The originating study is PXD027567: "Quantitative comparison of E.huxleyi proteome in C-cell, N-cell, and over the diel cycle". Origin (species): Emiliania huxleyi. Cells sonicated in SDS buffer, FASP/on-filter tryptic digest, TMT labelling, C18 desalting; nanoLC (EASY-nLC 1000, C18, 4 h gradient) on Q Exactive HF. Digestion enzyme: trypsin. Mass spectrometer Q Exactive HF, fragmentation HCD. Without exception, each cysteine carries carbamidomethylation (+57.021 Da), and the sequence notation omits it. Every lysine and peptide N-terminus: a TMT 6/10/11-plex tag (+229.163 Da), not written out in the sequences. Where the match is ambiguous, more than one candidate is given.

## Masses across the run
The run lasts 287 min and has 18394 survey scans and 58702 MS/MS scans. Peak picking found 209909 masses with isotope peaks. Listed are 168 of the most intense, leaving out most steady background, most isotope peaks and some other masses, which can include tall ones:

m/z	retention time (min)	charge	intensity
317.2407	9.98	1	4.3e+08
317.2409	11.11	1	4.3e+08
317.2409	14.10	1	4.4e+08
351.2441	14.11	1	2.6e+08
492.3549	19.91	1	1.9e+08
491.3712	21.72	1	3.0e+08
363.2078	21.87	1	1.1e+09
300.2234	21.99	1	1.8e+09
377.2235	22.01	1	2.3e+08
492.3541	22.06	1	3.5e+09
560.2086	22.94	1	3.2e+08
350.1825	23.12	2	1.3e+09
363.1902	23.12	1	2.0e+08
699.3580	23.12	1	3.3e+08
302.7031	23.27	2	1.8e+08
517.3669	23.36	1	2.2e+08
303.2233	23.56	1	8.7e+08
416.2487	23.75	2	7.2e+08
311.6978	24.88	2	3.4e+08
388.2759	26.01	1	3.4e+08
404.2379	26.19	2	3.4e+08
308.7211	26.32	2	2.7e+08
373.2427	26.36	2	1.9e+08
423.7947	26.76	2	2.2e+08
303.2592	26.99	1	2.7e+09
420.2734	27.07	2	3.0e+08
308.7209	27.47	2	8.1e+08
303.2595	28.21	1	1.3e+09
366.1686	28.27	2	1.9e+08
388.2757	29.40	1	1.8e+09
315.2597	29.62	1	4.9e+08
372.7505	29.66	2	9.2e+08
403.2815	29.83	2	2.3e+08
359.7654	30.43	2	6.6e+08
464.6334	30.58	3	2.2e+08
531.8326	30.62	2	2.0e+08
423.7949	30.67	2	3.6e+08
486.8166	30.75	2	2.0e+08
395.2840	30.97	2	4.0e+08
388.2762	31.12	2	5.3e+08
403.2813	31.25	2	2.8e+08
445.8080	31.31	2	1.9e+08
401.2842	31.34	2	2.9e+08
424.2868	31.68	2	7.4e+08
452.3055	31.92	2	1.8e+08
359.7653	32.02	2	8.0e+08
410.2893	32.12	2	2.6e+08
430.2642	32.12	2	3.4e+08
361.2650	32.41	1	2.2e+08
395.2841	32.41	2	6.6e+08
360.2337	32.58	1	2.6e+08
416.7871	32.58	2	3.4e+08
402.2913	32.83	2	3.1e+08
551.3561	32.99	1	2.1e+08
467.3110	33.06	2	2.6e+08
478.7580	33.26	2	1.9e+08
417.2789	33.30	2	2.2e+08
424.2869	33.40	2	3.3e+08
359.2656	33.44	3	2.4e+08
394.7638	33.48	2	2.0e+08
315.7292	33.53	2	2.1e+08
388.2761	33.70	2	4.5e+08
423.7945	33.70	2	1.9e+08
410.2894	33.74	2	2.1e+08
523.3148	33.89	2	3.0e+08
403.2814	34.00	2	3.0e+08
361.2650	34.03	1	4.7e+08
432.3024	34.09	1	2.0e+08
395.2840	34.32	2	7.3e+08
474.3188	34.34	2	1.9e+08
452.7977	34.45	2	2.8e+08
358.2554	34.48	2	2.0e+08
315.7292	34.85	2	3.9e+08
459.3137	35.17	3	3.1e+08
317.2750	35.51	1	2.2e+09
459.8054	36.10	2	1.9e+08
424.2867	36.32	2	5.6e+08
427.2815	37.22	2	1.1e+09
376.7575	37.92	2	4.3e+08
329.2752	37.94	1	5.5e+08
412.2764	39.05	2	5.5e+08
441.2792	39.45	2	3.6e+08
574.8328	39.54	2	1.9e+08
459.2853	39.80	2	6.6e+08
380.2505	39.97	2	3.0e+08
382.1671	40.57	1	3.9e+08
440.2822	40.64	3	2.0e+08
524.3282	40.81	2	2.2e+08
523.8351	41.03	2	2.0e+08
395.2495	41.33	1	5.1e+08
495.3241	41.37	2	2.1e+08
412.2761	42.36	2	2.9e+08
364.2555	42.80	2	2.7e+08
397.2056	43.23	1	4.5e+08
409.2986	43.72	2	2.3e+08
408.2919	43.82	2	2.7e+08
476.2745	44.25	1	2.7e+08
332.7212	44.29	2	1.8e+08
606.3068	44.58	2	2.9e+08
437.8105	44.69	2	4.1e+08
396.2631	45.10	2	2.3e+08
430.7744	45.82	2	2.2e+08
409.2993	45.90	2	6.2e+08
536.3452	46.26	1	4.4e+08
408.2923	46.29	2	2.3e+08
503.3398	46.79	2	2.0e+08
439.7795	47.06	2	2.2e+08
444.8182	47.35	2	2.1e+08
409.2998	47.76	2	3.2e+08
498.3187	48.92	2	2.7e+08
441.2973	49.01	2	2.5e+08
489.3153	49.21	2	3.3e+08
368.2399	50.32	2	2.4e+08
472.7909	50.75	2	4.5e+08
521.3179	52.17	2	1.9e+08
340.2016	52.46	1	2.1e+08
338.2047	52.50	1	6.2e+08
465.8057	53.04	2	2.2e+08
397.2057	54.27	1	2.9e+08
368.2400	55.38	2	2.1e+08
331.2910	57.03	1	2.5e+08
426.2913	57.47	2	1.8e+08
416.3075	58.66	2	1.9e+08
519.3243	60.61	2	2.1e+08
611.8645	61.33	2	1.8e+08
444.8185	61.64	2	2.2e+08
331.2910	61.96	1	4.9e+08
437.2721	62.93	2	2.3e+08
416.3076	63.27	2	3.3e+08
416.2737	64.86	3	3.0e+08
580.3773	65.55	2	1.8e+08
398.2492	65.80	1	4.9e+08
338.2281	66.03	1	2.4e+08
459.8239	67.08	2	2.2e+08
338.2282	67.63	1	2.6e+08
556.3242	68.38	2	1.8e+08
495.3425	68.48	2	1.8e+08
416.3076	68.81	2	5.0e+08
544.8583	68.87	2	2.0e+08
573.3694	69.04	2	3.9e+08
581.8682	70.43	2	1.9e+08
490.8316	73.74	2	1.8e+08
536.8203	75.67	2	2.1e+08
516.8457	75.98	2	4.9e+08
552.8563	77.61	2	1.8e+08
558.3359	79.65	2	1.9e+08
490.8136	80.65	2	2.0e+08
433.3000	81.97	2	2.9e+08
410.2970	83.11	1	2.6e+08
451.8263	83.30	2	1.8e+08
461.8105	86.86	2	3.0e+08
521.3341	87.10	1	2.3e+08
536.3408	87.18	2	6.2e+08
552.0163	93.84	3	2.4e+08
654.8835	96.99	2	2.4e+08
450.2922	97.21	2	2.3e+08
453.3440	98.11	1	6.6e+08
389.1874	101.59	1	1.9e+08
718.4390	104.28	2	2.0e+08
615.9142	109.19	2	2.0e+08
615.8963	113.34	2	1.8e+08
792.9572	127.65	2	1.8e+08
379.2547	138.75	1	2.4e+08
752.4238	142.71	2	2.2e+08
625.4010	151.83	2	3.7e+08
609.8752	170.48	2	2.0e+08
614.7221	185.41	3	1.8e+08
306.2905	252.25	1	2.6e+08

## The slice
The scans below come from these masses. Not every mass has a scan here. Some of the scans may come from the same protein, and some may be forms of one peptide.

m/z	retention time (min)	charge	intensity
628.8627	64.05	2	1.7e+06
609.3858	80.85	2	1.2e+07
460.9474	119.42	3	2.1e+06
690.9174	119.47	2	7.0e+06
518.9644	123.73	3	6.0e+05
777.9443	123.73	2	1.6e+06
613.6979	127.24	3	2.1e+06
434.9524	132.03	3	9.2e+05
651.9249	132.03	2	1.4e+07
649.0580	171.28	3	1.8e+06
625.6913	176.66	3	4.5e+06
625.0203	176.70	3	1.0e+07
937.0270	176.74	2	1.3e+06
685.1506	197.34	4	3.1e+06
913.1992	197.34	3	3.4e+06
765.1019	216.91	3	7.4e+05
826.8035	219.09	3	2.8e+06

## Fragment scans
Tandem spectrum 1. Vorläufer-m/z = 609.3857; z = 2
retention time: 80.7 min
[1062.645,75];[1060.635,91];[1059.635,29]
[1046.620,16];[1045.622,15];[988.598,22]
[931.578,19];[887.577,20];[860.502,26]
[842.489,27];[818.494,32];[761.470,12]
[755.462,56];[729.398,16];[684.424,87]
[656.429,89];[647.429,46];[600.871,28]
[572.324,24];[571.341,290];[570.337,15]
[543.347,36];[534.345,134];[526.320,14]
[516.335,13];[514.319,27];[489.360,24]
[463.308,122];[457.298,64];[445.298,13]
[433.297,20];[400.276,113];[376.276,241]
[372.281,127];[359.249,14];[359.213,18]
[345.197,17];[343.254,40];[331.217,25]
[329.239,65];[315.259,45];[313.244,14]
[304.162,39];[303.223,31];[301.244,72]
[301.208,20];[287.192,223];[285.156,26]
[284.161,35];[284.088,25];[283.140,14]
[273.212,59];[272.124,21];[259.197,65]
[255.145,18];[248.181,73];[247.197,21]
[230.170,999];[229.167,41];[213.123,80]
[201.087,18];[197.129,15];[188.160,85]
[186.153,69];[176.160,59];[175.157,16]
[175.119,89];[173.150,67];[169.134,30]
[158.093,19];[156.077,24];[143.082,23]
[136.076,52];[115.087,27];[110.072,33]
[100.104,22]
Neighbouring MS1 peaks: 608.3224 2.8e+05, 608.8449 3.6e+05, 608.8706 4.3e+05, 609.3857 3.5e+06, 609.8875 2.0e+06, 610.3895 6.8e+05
Labelled peaks: {"tag ion": 230.17, "a1": 259.20, "LGN internal": 285.16, "b1": 287.19, "y1-NH3": 359.25, "a2": 372.28, "y1": 376.28, "b2": 400.28, "y2-H2O": 445.30, "b3": 457.30, "y2": 463.31, "y3-H2O": 516.34, "y3": 534.35, "a4": 543.35, "b4": 571.34, "p-NH3^2": 600.87, "y4": 647.43, "a5": 656.43, "b5": 684.42, "b6": 755.46, "y5": 761.47, "y6": 818.49, "b7": 842.49, "y7": 931.58}
First choice: GLGNIASK (confident, 99%)
Protein: 50S ribosomal protein L9, chloroplastic (EHUX00137_LOCUS48276, A0A7S3U2Z3)

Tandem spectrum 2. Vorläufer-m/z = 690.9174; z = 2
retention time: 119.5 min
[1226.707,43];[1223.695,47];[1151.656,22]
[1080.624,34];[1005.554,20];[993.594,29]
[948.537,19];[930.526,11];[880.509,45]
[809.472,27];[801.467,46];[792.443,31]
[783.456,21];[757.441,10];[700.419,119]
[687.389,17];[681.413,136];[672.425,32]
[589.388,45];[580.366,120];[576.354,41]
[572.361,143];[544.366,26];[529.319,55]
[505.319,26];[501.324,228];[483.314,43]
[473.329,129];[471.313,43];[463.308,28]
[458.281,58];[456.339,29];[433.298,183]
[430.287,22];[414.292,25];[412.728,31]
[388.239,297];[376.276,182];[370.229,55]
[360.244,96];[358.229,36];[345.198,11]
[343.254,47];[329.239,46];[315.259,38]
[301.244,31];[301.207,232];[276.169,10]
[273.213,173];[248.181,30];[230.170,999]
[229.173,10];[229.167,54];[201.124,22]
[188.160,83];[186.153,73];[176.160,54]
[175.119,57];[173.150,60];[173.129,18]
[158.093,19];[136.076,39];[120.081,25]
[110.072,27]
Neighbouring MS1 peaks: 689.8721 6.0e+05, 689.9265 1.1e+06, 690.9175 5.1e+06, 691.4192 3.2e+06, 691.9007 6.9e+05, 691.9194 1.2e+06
Labelled peaks: {"imm(F)": 120.08, "SL-CO internal": 173.13, "SL internal": 201.12, "tag ion": 230.17, "a1": 273.21, "b1": 301.21, "a2": 360.24, "b2-H2O": 370.23, "y1": 376.28, "b2": 388.24, "y2": 433.30, "a3": 473.33, "b3-H2O": 483.31, "b3": 501.32, "a4": 544.37, "b4": 572.36, "y3": 580.37, "a5": 672.43, "y4": 681.41, "b5": 700.42, "b6-H2O": 783.46, "y5-NH3": 792.44, "b6": 801.47, "y5": 809.47, "y6": 880.51, "b7-H2O": 930.53, "b7": 948.54, "y7": 993.59, "b8": 1005.55, "y8": 1080.62}
First choice: ASLAQTFGK (confident, 99%)
Protein: 50S ribosomal protein L9, chloroplastic (EHUX00137_LOCUS48276, A0A7S3U2Z3)

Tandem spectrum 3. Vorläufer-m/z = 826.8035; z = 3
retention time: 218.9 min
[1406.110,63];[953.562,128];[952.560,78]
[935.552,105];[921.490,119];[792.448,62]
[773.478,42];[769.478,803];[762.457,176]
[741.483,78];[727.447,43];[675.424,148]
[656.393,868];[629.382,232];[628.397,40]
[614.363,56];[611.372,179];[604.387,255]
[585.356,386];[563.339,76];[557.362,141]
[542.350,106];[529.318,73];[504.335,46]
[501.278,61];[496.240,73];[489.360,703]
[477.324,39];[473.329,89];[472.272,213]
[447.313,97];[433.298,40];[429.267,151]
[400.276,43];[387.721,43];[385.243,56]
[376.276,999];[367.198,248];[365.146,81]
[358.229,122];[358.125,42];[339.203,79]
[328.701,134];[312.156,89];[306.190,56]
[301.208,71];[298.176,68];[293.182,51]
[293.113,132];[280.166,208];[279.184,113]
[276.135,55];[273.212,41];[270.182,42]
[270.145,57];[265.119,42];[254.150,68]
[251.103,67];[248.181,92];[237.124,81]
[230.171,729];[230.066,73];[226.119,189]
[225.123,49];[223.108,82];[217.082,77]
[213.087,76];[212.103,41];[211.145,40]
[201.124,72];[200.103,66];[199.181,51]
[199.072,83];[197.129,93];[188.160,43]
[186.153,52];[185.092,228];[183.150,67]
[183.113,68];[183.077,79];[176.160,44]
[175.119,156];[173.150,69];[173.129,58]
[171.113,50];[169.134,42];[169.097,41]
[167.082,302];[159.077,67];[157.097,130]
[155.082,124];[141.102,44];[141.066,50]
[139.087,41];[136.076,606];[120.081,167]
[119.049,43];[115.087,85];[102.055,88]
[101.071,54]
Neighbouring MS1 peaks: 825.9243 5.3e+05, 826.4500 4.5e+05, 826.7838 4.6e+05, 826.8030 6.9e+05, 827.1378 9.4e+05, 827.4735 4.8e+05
Labelled peaks: {"imm(Q)": 101.07, "imm(E)": 102.06, "imm(Y)": 136.08, "GT-H2O internal": 141.07, "PS-CO internal": 157.10, "GT internal": 159.08, "PS-H2O internal": 167.08, "LG internal": 171.11, "SI-CO internal": 173.13, "SI-H2O internal": 183.11, "LP-CO internal": 183.15, "PS internal": 185.09, "SE-H2O internal": 199.07, "SI internal": 201.12, "LP internal": 211.15, "SE internal": 217.08, "YS-CO internal": 223.11, "tag ion": 230.17, "TY-CO internal": 237.12, "YS internal": 251.10, "TY internal": 265.12, "LPS-H2O internal": 280.17, "LPS internal": 298.18, "b1": 358.23, "y1": 376.28, "b2": 472.27, "y2": 489.36, "a3": 557.36, "b3": 585.36, "y3": 604.39, "a4": 628.40, "b4": 656.39, "y4": 675.42, "a5": 741.48, "y5": 762.46, "b5": 769.48, "b7-H2O": 935.55, "b7": 953.56}
First choice: QNIALPSISELGTYSADLK (confident, 99%)
Protein: 50S ribosomal protein L9, chloroplastic (EHUX00137_LOCUS48276, A0A7S3U2Z3)

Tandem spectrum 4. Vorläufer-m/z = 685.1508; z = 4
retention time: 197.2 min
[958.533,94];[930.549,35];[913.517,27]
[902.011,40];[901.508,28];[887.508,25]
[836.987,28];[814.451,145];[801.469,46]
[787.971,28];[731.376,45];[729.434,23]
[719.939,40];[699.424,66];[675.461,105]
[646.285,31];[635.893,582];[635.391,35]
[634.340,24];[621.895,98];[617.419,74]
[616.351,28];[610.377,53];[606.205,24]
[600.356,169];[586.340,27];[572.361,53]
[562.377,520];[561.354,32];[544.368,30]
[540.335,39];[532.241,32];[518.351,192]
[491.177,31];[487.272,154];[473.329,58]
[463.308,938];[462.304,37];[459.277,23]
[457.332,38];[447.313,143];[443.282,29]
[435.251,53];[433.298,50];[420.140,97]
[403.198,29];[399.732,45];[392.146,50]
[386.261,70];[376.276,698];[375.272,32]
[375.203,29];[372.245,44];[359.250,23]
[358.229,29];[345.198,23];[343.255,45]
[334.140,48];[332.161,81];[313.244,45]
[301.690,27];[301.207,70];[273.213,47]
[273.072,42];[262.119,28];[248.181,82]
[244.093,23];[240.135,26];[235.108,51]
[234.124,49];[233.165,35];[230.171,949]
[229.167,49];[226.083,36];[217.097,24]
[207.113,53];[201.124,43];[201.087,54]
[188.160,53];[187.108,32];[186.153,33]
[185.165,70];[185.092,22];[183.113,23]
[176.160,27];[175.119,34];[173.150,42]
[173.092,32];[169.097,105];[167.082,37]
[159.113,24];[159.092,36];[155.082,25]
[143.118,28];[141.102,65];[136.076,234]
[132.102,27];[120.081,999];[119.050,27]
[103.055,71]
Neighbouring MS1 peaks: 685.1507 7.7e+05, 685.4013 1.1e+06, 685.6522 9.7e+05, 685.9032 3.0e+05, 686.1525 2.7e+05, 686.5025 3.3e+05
Labelled peaks: {"imm(F)": 120.08, "imm(Y)": 136.08, "PA-CO internal": 141.10, "VS-CO internal": 159.11, "PA internal": 169.10, "AE-CO internal": 173.09, "VS internal": 187.11, "AE internal": 201.09, "AY-CO internal": 207.11, "EN-H2O internal": 226.08, "tag ion": 230.17, "NF-CO internal": 234.12, "AY internal": 235.11, "EN internal": 244.09, "NF internal": 262.12, "a1": 273.21, "b1": 301.21, "PAY internal": 332.16, "b2": 358.23, "y1-NH3": 359.25, "NFL internal": 375.20, "y1": 376.28, "PAYA internal": 403.20, "VK internal": 457.33, "a3": 459.28, "y2": 463.31, "b3": 487.27, "PAYAE internal": 532.24, "y3-H2O": 544.37, "y3": 562.38, "a4": 572.36, "b4": 600.36, "b8^2": 635.89, "PAYAEN internal": 646.29, "y4": 675.46, "b5": 699.42, "b10^2": 719.94, "b11^2": 801.47, "b6": 814.45, "b12^2": 836.99, "b13^2": 901.51, "b13^2 13C": 902.01, "b7": 913.52, "b14^2": 958.53}
First choice: AGELVDVKPAYAENFLVSK (confident, 99%)
Protein: 50S ribosomal protein L9, chloroplastic (EHUX00137_LOCUS48276, A0A7S3U2Z3)

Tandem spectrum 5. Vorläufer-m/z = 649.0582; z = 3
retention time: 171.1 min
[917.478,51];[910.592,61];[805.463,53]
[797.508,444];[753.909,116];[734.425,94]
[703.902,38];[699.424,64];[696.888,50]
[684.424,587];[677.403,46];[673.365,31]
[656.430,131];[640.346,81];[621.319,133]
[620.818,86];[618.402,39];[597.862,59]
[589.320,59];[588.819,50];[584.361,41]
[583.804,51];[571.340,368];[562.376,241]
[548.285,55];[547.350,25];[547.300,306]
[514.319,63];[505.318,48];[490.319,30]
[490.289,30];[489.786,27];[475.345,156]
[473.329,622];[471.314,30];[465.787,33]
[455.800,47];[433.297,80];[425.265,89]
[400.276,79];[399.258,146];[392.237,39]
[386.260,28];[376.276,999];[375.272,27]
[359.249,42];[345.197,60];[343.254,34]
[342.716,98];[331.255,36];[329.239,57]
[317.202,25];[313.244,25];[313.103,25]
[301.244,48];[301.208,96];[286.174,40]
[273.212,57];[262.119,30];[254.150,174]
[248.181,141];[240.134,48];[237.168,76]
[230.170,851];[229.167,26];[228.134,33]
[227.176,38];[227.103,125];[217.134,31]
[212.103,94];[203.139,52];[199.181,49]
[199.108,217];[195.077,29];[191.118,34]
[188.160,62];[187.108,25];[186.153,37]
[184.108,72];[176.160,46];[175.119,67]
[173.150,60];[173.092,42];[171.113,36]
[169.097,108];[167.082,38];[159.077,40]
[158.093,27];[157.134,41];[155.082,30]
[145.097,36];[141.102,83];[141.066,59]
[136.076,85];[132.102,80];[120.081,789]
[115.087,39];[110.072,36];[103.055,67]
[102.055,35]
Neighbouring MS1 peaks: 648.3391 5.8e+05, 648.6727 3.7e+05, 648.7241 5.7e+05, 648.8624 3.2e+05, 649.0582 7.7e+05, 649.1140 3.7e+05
Labelled peaks: {"tag ion": 230.17, "a1": 273.21, "b1": 301.21, "y1-NH3": 359.25, "y1": 376.28, "b2": 400.28, "y2": 475.35, "b3": 514.32, "y3": 562.38, "b4": 571.34, "a5": 656.43, "y4": 677.40, "b5": 684.42, "y5": 734.43, "b6": 797.51, "y6": 805.46, "b7": 910.59}
First choice: AVNGLLLGTAAGDSVK at M+1 (confident, 99%)
Protein: MPN domain-containing protein (EMIHUDRAFT_451733, R1C008)

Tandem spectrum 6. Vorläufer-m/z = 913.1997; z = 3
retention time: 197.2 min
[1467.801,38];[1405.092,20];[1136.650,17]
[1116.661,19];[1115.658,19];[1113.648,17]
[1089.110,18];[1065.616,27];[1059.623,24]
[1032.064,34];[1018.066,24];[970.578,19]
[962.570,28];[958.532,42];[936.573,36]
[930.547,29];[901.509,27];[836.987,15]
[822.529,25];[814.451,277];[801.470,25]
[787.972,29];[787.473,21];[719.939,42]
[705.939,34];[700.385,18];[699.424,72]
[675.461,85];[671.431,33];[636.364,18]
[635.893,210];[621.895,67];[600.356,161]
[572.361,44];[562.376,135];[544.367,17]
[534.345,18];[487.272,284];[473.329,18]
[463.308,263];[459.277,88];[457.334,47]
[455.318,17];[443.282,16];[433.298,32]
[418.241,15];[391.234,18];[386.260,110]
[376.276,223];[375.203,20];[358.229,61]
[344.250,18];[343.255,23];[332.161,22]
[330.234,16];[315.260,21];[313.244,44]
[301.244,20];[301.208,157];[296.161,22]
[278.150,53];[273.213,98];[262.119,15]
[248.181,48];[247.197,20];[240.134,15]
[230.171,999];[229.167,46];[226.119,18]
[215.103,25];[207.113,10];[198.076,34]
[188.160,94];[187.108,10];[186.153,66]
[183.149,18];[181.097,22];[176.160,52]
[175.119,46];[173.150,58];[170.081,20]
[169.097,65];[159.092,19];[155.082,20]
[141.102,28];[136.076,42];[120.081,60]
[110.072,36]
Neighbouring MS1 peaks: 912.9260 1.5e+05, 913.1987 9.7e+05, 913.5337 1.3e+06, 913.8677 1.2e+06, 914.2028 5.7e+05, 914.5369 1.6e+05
Same neutral mass as scan 4, in a different charge state and at about the same time. Shared peaks include that scan's b11^2, b12^2, b13^2, b14^2, y1, y2, y3 and y4.
Labelled peaks: {"imm(F)": 120.08, "imm(Y)": 136.08, "PA-CO internal": 141.10, "PA internal": 169.10, "VS internal": 187.11, "VD internal": 215.10, "tag ion": 230.17, "NF internal": 262.12, "a1": 273.21, "b1": 301.21, "a2": 330.23, "PAY internal": 332.16, "b2": 358.23, "NFL internal": 375.20, "y1": 376.28, "KP internal": 455.32, "VK internal": 457.33, "a3": 459.28, "y2": 463.31, "b3": 487.27, "y3-H2O": 544.37, "y3": 562.38, "a4": 572.36, "b4": 600.36, "b8^2": 635.89, "a5": 671.43, "y4": 675.46, "b5": 699.42, "b10^2": 719.94, "b11^2": 801.47, "b6": 814.45, "y5": 822.53, "b12^2": 836.99, "b13^2": 901.51, "y6": 936.57, "b14^2": 958.53, "y13^2": 962.57, "b15^2": 1032.06, "y7": 1065.62, "y8": 1136.65, "y11": 1467.80}
First choice: AGELVDVKPAYAENFLVSK (confident, 99%)
Protein: 50S ribosomal protein L9, chloroplastic (EHUX00137_LOCUS48276, A0A7S3U2Z3)

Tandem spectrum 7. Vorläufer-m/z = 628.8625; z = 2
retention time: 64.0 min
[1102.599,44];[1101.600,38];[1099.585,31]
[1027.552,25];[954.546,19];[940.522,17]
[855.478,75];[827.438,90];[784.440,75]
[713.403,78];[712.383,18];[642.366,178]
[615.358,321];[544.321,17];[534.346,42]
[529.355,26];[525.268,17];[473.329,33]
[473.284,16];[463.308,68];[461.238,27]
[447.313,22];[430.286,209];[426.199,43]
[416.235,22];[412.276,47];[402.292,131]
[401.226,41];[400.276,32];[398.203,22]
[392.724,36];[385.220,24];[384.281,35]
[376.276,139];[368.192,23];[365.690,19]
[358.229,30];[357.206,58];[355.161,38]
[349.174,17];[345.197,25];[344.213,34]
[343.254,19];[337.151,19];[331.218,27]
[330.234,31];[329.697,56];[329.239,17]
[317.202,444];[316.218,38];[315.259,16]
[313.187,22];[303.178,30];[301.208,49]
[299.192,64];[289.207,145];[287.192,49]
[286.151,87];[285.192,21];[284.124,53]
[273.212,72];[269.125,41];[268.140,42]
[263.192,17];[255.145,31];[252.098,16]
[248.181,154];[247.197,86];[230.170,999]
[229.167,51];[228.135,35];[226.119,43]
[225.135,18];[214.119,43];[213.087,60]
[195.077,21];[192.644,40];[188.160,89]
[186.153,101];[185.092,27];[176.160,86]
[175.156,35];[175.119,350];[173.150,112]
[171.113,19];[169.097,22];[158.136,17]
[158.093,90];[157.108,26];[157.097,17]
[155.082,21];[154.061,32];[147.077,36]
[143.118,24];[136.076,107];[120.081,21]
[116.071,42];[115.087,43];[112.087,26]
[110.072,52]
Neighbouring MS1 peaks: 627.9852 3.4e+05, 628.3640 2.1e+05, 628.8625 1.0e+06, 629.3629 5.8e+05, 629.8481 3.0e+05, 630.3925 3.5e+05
Labelled peaks: {"imm(R-NH3)": 112.09, "y1-H2O": 157.11, "y1-NH3": 158.09, "y1": 175.12, "AAA internal": 214.12, "tag ion": 230.17, "PDA internal": 284.12, "y2-NH3": 286.15, "a1": 289.21, "y2": 303.18, "AAAV internal": 313.19, "b1": 317.20, "PDAA internal": 355.16, "y3-NH3": 385.22, "a2": 402.29, "b2-H2O": 412.28, "PDAAA internal": 426.20, "b2": 430.29, "y4": 473.28, "PDAAAV internal": 525.27, "y5": 544.32, "y6": 615.36, "b4": 642.37, "b5": 713.40, "b6": 784.44, "y8": 827.44, "b7": 855.48, "y9": 940.52, "b8": 954.55}
First choice: SLPDAAAVQR (confident, 99%)
Protein: MPN domain-containing protein (EMIHUDRAFT_451733, R1C008)

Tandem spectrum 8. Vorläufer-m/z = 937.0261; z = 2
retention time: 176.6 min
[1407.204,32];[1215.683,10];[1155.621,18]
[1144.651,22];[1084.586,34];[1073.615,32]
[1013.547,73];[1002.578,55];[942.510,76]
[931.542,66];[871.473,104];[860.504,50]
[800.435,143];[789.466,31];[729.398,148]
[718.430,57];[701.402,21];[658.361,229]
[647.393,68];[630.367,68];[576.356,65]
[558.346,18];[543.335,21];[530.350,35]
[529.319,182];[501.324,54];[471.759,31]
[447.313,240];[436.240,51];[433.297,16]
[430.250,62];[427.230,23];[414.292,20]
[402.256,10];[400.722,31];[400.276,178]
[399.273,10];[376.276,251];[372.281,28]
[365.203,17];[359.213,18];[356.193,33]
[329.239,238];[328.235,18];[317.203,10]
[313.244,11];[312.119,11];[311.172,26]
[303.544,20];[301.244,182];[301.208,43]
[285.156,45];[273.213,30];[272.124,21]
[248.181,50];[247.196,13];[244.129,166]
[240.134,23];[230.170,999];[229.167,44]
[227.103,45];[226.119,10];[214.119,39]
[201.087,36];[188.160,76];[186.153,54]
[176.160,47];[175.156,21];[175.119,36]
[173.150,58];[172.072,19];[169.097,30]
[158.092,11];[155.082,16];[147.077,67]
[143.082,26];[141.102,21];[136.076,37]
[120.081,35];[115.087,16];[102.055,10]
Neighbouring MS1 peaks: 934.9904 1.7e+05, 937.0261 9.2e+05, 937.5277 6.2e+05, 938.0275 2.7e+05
Labelled peaks: {"imm(E)": 102.06, "AA-CO internal": 115.09, "AA internal": 143.08, "AE internal": 201.09, "AAA internal": 214.12, "tag ion": 230.17, "EAA internal": 272.12, "AAAA internal": 285.16, "a1": 301.24, "b1": 329.24, "a2": 372.28, "y1": 376.28, "b2": 400.28, "y2": 447.31, "a3": 501.32, "b3": 529.32, "y3-H2O": 558.35, "y3": 576.36, "y4-NH3": 630.37, "y4": 647.39, "b4": 658.36, "y5-NH3": 701.40, "y5": 718.43, "b5": 729.40, "y6": 789.47, "b6": 800.44, "y7": 860.50, "b7": 871.47, "y8": 931.54, "b8": 942.51, "y9": 1002.58, "b9": 1013.55, "y10": 1073.62, "b10": 1084.59, "y11": 1144.65, "b11": 1155.62, "y12": 1215.68}
First choice: VAEEAAAAAAAAAEAK (confident, 99%)
Protein: 50S ribosomal protein L9, chloroplastic (EHUX00137_LOCUS48276, A0A7S3U2Z3)

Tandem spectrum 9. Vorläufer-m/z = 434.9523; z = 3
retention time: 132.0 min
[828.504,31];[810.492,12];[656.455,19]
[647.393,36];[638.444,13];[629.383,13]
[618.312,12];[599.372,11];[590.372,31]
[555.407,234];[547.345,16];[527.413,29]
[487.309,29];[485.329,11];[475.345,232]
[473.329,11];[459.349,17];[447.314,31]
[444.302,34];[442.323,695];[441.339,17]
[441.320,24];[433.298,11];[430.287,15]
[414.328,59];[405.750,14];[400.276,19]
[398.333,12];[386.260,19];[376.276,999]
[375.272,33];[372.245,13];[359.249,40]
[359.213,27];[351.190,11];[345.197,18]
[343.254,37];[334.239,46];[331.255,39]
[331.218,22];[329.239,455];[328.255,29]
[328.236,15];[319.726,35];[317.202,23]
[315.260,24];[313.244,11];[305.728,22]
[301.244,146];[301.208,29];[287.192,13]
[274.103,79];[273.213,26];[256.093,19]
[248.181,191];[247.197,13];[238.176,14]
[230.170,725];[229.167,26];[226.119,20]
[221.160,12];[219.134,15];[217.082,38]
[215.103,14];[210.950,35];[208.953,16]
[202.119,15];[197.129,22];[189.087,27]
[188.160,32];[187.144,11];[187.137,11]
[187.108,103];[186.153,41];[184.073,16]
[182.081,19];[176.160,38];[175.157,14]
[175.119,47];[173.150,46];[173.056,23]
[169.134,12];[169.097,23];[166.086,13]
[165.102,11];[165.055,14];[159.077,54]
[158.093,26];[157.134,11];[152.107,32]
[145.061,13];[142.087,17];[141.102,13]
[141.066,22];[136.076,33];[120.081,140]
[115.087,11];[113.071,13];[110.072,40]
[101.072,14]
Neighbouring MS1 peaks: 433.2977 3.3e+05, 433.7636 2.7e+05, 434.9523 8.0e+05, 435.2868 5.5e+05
Labelled peaks: {"TG-H2O internal": 141.07, "GD-CO internal": 145.06, "TG internal": 159.08, "GD internal": 173.06, "DV-CO internal": 187.11, "DV internal": 215.10, "tag ion": 230.17, "y2^2": 238.18, "TGD-H2O internal": 256.09, "TGD internal": 274.10, "a1": 301.24, "b1": 329.24, "y1-NH3": 359.25, "y1": 376.28, "a2": 414.33, "b2": 442.32, "y2": 475.35, "a3": 527.41, "b3": 555.41, "y3": 590.37, "y4-H2O": 629.38, "b4-H2O": 638.44, "y4": 647.39, "b4": 656.46, "b6-H2O": 810.49, "b6": 828.50}
First choice: VLLTGDVK (confident, 99%)
Protein: 50S ribosomal protein L9, chloroplastic (EHUX00137_LOCUS48276, A0A7S3U2Z3)

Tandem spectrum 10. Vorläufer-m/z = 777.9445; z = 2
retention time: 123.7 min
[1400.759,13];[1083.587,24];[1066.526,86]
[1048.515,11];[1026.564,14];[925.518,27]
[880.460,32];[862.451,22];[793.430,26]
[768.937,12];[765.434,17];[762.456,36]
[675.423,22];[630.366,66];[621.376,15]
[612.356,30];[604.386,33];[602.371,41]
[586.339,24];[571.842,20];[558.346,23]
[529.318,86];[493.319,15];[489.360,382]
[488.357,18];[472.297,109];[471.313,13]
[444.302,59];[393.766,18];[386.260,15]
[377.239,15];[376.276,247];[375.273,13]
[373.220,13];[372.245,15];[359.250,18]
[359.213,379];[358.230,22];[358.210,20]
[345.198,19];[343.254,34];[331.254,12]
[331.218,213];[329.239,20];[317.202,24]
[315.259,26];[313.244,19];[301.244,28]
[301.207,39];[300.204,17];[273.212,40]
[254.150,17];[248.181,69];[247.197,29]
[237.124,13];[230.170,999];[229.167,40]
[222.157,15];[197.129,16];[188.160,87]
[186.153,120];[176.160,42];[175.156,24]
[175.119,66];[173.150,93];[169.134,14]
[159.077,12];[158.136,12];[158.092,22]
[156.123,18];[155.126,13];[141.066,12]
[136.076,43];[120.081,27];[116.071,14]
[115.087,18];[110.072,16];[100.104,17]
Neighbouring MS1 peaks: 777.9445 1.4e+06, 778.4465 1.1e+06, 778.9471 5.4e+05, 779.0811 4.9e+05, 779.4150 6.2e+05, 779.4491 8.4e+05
Against scan 3, the neutral mass is about 923.51 Da lighter. Shared peaks include scan 3's y1, y2, y3, y4 and y5.
Labelled peaks: {"imm(Y)": 136.08, "GT-H2O internal": 141.07, "GT internal": 159.08, "tag ion": 230.17, "a1": 331.22, "b1": 359.21, "y1-NH3": 359.25, "y5-NH3^2": 373.22, "y1": 376.28, "a2": 444.30, "b2": 472.30, "y2": 489.36, "b3": 529.32, "a4": 602.37, "y3": 604.39, "b4-H2O": 612.36, "b4": 630.37, "y4": 675.42, "y5": 762.46, "a5": 765.43, "p-H2O^2": 768.94, "b5": 793.43, "b6-H2O": 862.45, "b6": 880.46, "y6": 925.52, "y7": 1026.56, "b8-H2O": 1048.52, "b8": 1066.53, "y8": 1083.59}
First choice: ELGTYSADLK (confident, 99%)
Protein: 50S ribosomal protein L9, chloroplastic (EHUX00137_LOCUS48276, A0A7S3U2Z3)

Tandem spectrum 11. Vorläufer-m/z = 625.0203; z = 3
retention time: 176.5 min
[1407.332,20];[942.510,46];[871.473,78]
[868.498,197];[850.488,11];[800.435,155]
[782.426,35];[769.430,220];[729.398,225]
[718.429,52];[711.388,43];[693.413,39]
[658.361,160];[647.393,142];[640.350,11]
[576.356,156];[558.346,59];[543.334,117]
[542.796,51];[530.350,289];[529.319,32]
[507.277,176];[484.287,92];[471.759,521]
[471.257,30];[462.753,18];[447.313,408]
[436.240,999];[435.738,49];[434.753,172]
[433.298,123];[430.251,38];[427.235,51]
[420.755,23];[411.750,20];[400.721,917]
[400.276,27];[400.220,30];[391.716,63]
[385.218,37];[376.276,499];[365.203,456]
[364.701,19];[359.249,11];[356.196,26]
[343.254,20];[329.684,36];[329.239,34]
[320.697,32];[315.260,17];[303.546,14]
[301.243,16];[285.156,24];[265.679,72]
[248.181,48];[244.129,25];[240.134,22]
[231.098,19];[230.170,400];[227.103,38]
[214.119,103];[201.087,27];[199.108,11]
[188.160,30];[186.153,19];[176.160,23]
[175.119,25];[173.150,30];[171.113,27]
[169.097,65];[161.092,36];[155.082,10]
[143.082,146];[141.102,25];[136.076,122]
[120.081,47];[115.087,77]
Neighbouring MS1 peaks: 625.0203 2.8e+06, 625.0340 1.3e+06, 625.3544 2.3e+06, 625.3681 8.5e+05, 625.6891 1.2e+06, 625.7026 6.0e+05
The same neutral mass as scan 8, at another charge and at about the same time. Recurring here: that scan's b6, b7, b8, y1, y2, y3, y4 and y5.
Labelled peaks: {"AAA internal": 214.12, "tag ion": 230.17, "AAAA internal": 285.16, "a1": 301.24, "b1": 329.24, "y1-NH3": 359.25, "y1": 376.28, "b2": 400.28, "y2": 447.31, "b3": 529.32, "y3-H2O": 558.35, "y3": 576.36, "b4-H2O": 640.35, "y4": 647.39, "b4": 658.36, "b5-H2O": 711.39, "y5": 718.43, "b5": 729.40, "b6-H2O": 782.43, "b6": 800.44, "b7": 871.47, "b8": 942.51}
First choice: VAEEAAAAAAAAAEAK (confident, 99%)
Protein: 50S ribosomal protein L9, chloroplastic (EHUX00137_LOCUS48276, A0A7S3U2Z3)

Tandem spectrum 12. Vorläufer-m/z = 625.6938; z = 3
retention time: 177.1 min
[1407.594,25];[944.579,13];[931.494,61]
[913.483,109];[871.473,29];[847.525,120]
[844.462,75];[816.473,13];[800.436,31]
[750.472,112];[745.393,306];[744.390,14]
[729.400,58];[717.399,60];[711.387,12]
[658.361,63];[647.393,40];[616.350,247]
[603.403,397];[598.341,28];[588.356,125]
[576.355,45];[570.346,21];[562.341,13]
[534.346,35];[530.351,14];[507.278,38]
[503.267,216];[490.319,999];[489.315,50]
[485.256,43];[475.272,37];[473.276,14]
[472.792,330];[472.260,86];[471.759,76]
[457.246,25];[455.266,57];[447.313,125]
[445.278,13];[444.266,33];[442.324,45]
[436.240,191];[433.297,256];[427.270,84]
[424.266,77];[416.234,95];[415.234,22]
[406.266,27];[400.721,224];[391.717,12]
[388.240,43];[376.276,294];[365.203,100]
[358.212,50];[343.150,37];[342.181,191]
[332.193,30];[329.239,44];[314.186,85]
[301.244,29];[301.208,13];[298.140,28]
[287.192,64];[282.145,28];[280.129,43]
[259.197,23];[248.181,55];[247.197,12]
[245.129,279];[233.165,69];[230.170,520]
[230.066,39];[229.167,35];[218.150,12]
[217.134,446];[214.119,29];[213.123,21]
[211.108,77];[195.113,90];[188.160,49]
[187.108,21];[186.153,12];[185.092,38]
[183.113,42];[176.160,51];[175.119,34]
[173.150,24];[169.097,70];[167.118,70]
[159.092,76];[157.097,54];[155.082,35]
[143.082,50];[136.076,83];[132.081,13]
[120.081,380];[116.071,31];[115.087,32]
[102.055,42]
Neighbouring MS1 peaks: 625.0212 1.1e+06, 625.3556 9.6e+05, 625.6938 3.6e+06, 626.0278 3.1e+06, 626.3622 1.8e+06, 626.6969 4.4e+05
Labelled peaks: {"imm(E)": 102.06, "tag ion": 230.17, "a1": 301.24, "b1": 329.24, "y1": 376.28, "y2": 447.31, "y3": 576.36, "y4": 647.39, "b4": 658.36, "b5-H2O": 711.39, "b5": 729.40, "b6": 800.44, "b7": 871.47}
First choice: VAEEAAAAAAAAAEAK at M+2 (probable, 90%)
Protein: 50S ribosomal protein L9, chloroplastic (EHUX00137_LOCUS48276, A0A7S3U2Z3)

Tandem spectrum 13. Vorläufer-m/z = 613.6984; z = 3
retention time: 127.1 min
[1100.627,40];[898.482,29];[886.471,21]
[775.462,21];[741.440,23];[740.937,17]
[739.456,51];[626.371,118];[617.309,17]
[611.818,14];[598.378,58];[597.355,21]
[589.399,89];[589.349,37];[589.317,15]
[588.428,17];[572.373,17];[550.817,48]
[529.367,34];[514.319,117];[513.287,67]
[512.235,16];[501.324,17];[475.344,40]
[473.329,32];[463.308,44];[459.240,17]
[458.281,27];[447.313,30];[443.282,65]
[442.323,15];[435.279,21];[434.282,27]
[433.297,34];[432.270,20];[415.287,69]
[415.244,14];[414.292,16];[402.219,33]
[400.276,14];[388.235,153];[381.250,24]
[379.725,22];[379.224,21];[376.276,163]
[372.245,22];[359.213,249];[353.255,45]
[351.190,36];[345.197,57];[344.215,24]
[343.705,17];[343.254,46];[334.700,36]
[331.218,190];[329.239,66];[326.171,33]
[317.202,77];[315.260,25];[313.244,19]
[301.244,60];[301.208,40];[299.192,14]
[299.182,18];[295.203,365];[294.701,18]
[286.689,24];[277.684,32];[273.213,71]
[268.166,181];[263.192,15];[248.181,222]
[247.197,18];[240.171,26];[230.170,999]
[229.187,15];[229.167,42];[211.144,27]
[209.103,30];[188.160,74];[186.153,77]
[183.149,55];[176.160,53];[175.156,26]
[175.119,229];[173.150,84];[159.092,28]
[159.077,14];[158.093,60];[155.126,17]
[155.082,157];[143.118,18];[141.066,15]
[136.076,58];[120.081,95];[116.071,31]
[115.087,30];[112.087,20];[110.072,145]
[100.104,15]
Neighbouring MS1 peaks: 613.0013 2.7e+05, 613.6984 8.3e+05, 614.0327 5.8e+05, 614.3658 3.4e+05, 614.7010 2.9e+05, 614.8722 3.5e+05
Labelled peaks: {"imm(R-NH3)": 112.09, "y1-NH3": 158.09, "y1": 175.12, "tag ion": 230.17, "PGL internal": 268.17, "y3-NH3^2": 286.69, "y3^2": 295.20, "PLD internal": 326.17, "a1": 331.22, "b1": 359.21, "y5-NH3^2": 379.73, "PGLL internal": 381.25, "y5^2": 388.24, "PLDAD internal": 512.24, "b3": 513.29, "y8^2": 550.82, "y3-NH3": 572.37, "y3": 589.40, "a4": 598.38, "b4": 626.37, "b5": 739.46, "y12^2": 740.94, "y12^2 13C": 741.44, "y5": 775.46, "y8": 1100.63}
First choice: EPGLLPLDADGKR (confident, 99%)
Protein: MPN domain-containing protein (EMIHUDRAFT_451733, R1C008)

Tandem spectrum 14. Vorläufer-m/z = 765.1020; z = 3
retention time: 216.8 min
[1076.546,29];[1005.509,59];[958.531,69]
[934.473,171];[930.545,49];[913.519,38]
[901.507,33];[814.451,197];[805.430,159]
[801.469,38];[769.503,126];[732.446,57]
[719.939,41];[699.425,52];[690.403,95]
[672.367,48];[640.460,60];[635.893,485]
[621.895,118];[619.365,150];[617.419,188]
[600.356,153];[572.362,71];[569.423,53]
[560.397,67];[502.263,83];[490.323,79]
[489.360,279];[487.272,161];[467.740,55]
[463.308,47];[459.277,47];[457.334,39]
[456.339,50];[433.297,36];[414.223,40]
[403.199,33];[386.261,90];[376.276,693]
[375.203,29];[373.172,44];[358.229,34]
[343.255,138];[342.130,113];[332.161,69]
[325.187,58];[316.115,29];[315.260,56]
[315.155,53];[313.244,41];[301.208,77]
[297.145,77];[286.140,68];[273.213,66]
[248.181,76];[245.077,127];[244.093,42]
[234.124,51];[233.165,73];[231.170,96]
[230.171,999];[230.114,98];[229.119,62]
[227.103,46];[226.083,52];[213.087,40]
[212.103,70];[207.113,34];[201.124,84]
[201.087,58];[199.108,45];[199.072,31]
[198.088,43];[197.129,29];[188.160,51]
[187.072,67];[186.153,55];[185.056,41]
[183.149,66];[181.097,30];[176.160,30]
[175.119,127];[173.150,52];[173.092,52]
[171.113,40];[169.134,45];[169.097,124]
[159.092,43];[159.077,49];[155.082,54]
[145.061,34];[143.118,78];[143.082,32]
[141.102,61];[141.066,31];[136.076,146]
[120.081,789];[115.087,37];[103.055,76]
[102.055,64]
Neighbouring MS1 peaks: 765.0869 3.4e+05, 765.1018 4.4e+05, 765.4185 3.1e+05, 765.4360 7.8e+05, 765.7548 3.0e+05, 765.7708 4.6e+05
Against scan 4, the neutral mass is about 444.29 Da lighter. Recurring here: that scan's b5, b6, b7, b8^2, b10^2, b11^2, b13^2 and b14^2. Shifted by that mass: scan 4's y4 to 231.17 (y2 here).
Labelled peaks: {"imm(E)": 102.06, "imm(F)": 120.08, "imm(Y)": 136.08, "tag ion": 230.17, "y2": 231.17, "a1": 273.21, "b1": 301.21, "PAY internal": 332.16, "b2": 358.23, "NFL internal": 375.20, "PAYA internal": 403.20, "a3": 459.28, "b3": 487.27, "a4": 572.36, "b4": 600.36, "b8^2": 635.89, "b5": 699.43, "b10^2": 719.94, "b11^2": 801.47, "b6": 814.45, "b13^2": 901.51, "b7": 913.52, "b14^2": 958.53, "y9-H2O": 1005.51}
First choice: AGELVDVKPAYAENFLV (confident, 99%)
Protein: 50S ribosomal protein L9, chloroplastic (EHUX00137_LOCUS48276, A0A7S3U2Z3)

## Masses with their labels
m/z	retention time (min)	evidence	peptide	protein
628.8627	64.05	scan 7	SLPDAAAVQR	MPN domain-containing protein (R1C008)
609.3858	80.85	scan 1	GLGNIASK	50S ribosomal protein L9, chloroplastic (A0A7S3U2Z3)
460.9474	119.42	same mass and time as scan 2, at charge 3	ASLAQTFGK	50S ribosomal protein L9, chloroplastic (A0A7S3U2Z3)
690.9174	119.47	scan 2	ASLAQTFGK	50S ribosomal protein L9, chloroplastic (A0A7S3U2Z3)
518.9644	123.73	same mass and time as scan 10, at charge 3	ELGTYSADLK	50S ribosomal protein L9, chloroplastic (A0A7S3U2Z3)
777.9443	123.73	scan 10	ELGTYSADLK	50S ribosomal protein L9, chloroplastic (A0A7S3U2Z3)
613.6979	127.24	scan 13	EPGLLPLDADGKR	MPN domain-containing protein (R1C008)
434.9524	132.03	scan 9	VLLTGDVK	50S ribosomal protein L9, chloroplastic (A0A7S3U2Z3)
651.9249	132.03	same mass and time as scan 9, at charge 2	VLLTGDVK	50S ribosomal protein L9, chloroplastic (A0A7S3U2Z3)
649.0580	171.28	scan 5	AVNGLLLGTAAGDSVK at M+1	MPN domain-containing protein (R1C008)
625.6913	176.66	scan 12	VAEEAAAAAAAAAEAK at M+2	50S ribosomal protein L9, chloroplastic (A0A7S3U2Z3)
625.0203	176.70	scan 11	VAEEAAAAAAAAAEAK	50S ribosomal protein L9, chloroplastic (A0A7S3U2Z3)
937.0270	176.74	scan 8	VAEEAAAAAAAAAEAK	50S ribosomal protein L9, chloroplastic (A0A7S3U2Z3)
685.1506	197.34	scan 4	AGELVDVKPAYAENFLVSK	50S ribosomal protein L9, chloroplastic (A0A7S3U2Z3)
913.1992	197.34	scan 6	AGELVDVKPAYAENFLVSK	50S ribosomal protein L9, chloroplastic (A0A7S3U2Z3)
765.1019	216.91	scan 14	AGELVDVKPAYAENFLV	50S ribosomal protein L9, chloroplastic (A0A7S3U2Z3)
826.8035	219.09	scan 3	QNIALPSISELGTYSADLK	50S ribosomal protein L9, chloroplastic (A0A7S3U2Z3)

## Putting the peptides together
- Scans 1, 2, 3, 4, 6, 8, 9, 10, 11, 12 and 14: 8 peptides of 50S ribosomal protein L9, chloroplastic (EHUX00137_LOCUS48276, A0A7S3U2Z3). These scans cover residues 68-75, 80-106, 112-127, 135-143 and 182-200 of its 221 residues.
- Scans 5, 7 and 13: 3 peptides of MPN domain-containing protein (EMIHUDRAFT_451733, R1C008). These scans cover residues 28-43, 129-141 and 147-156 of its 193 residues.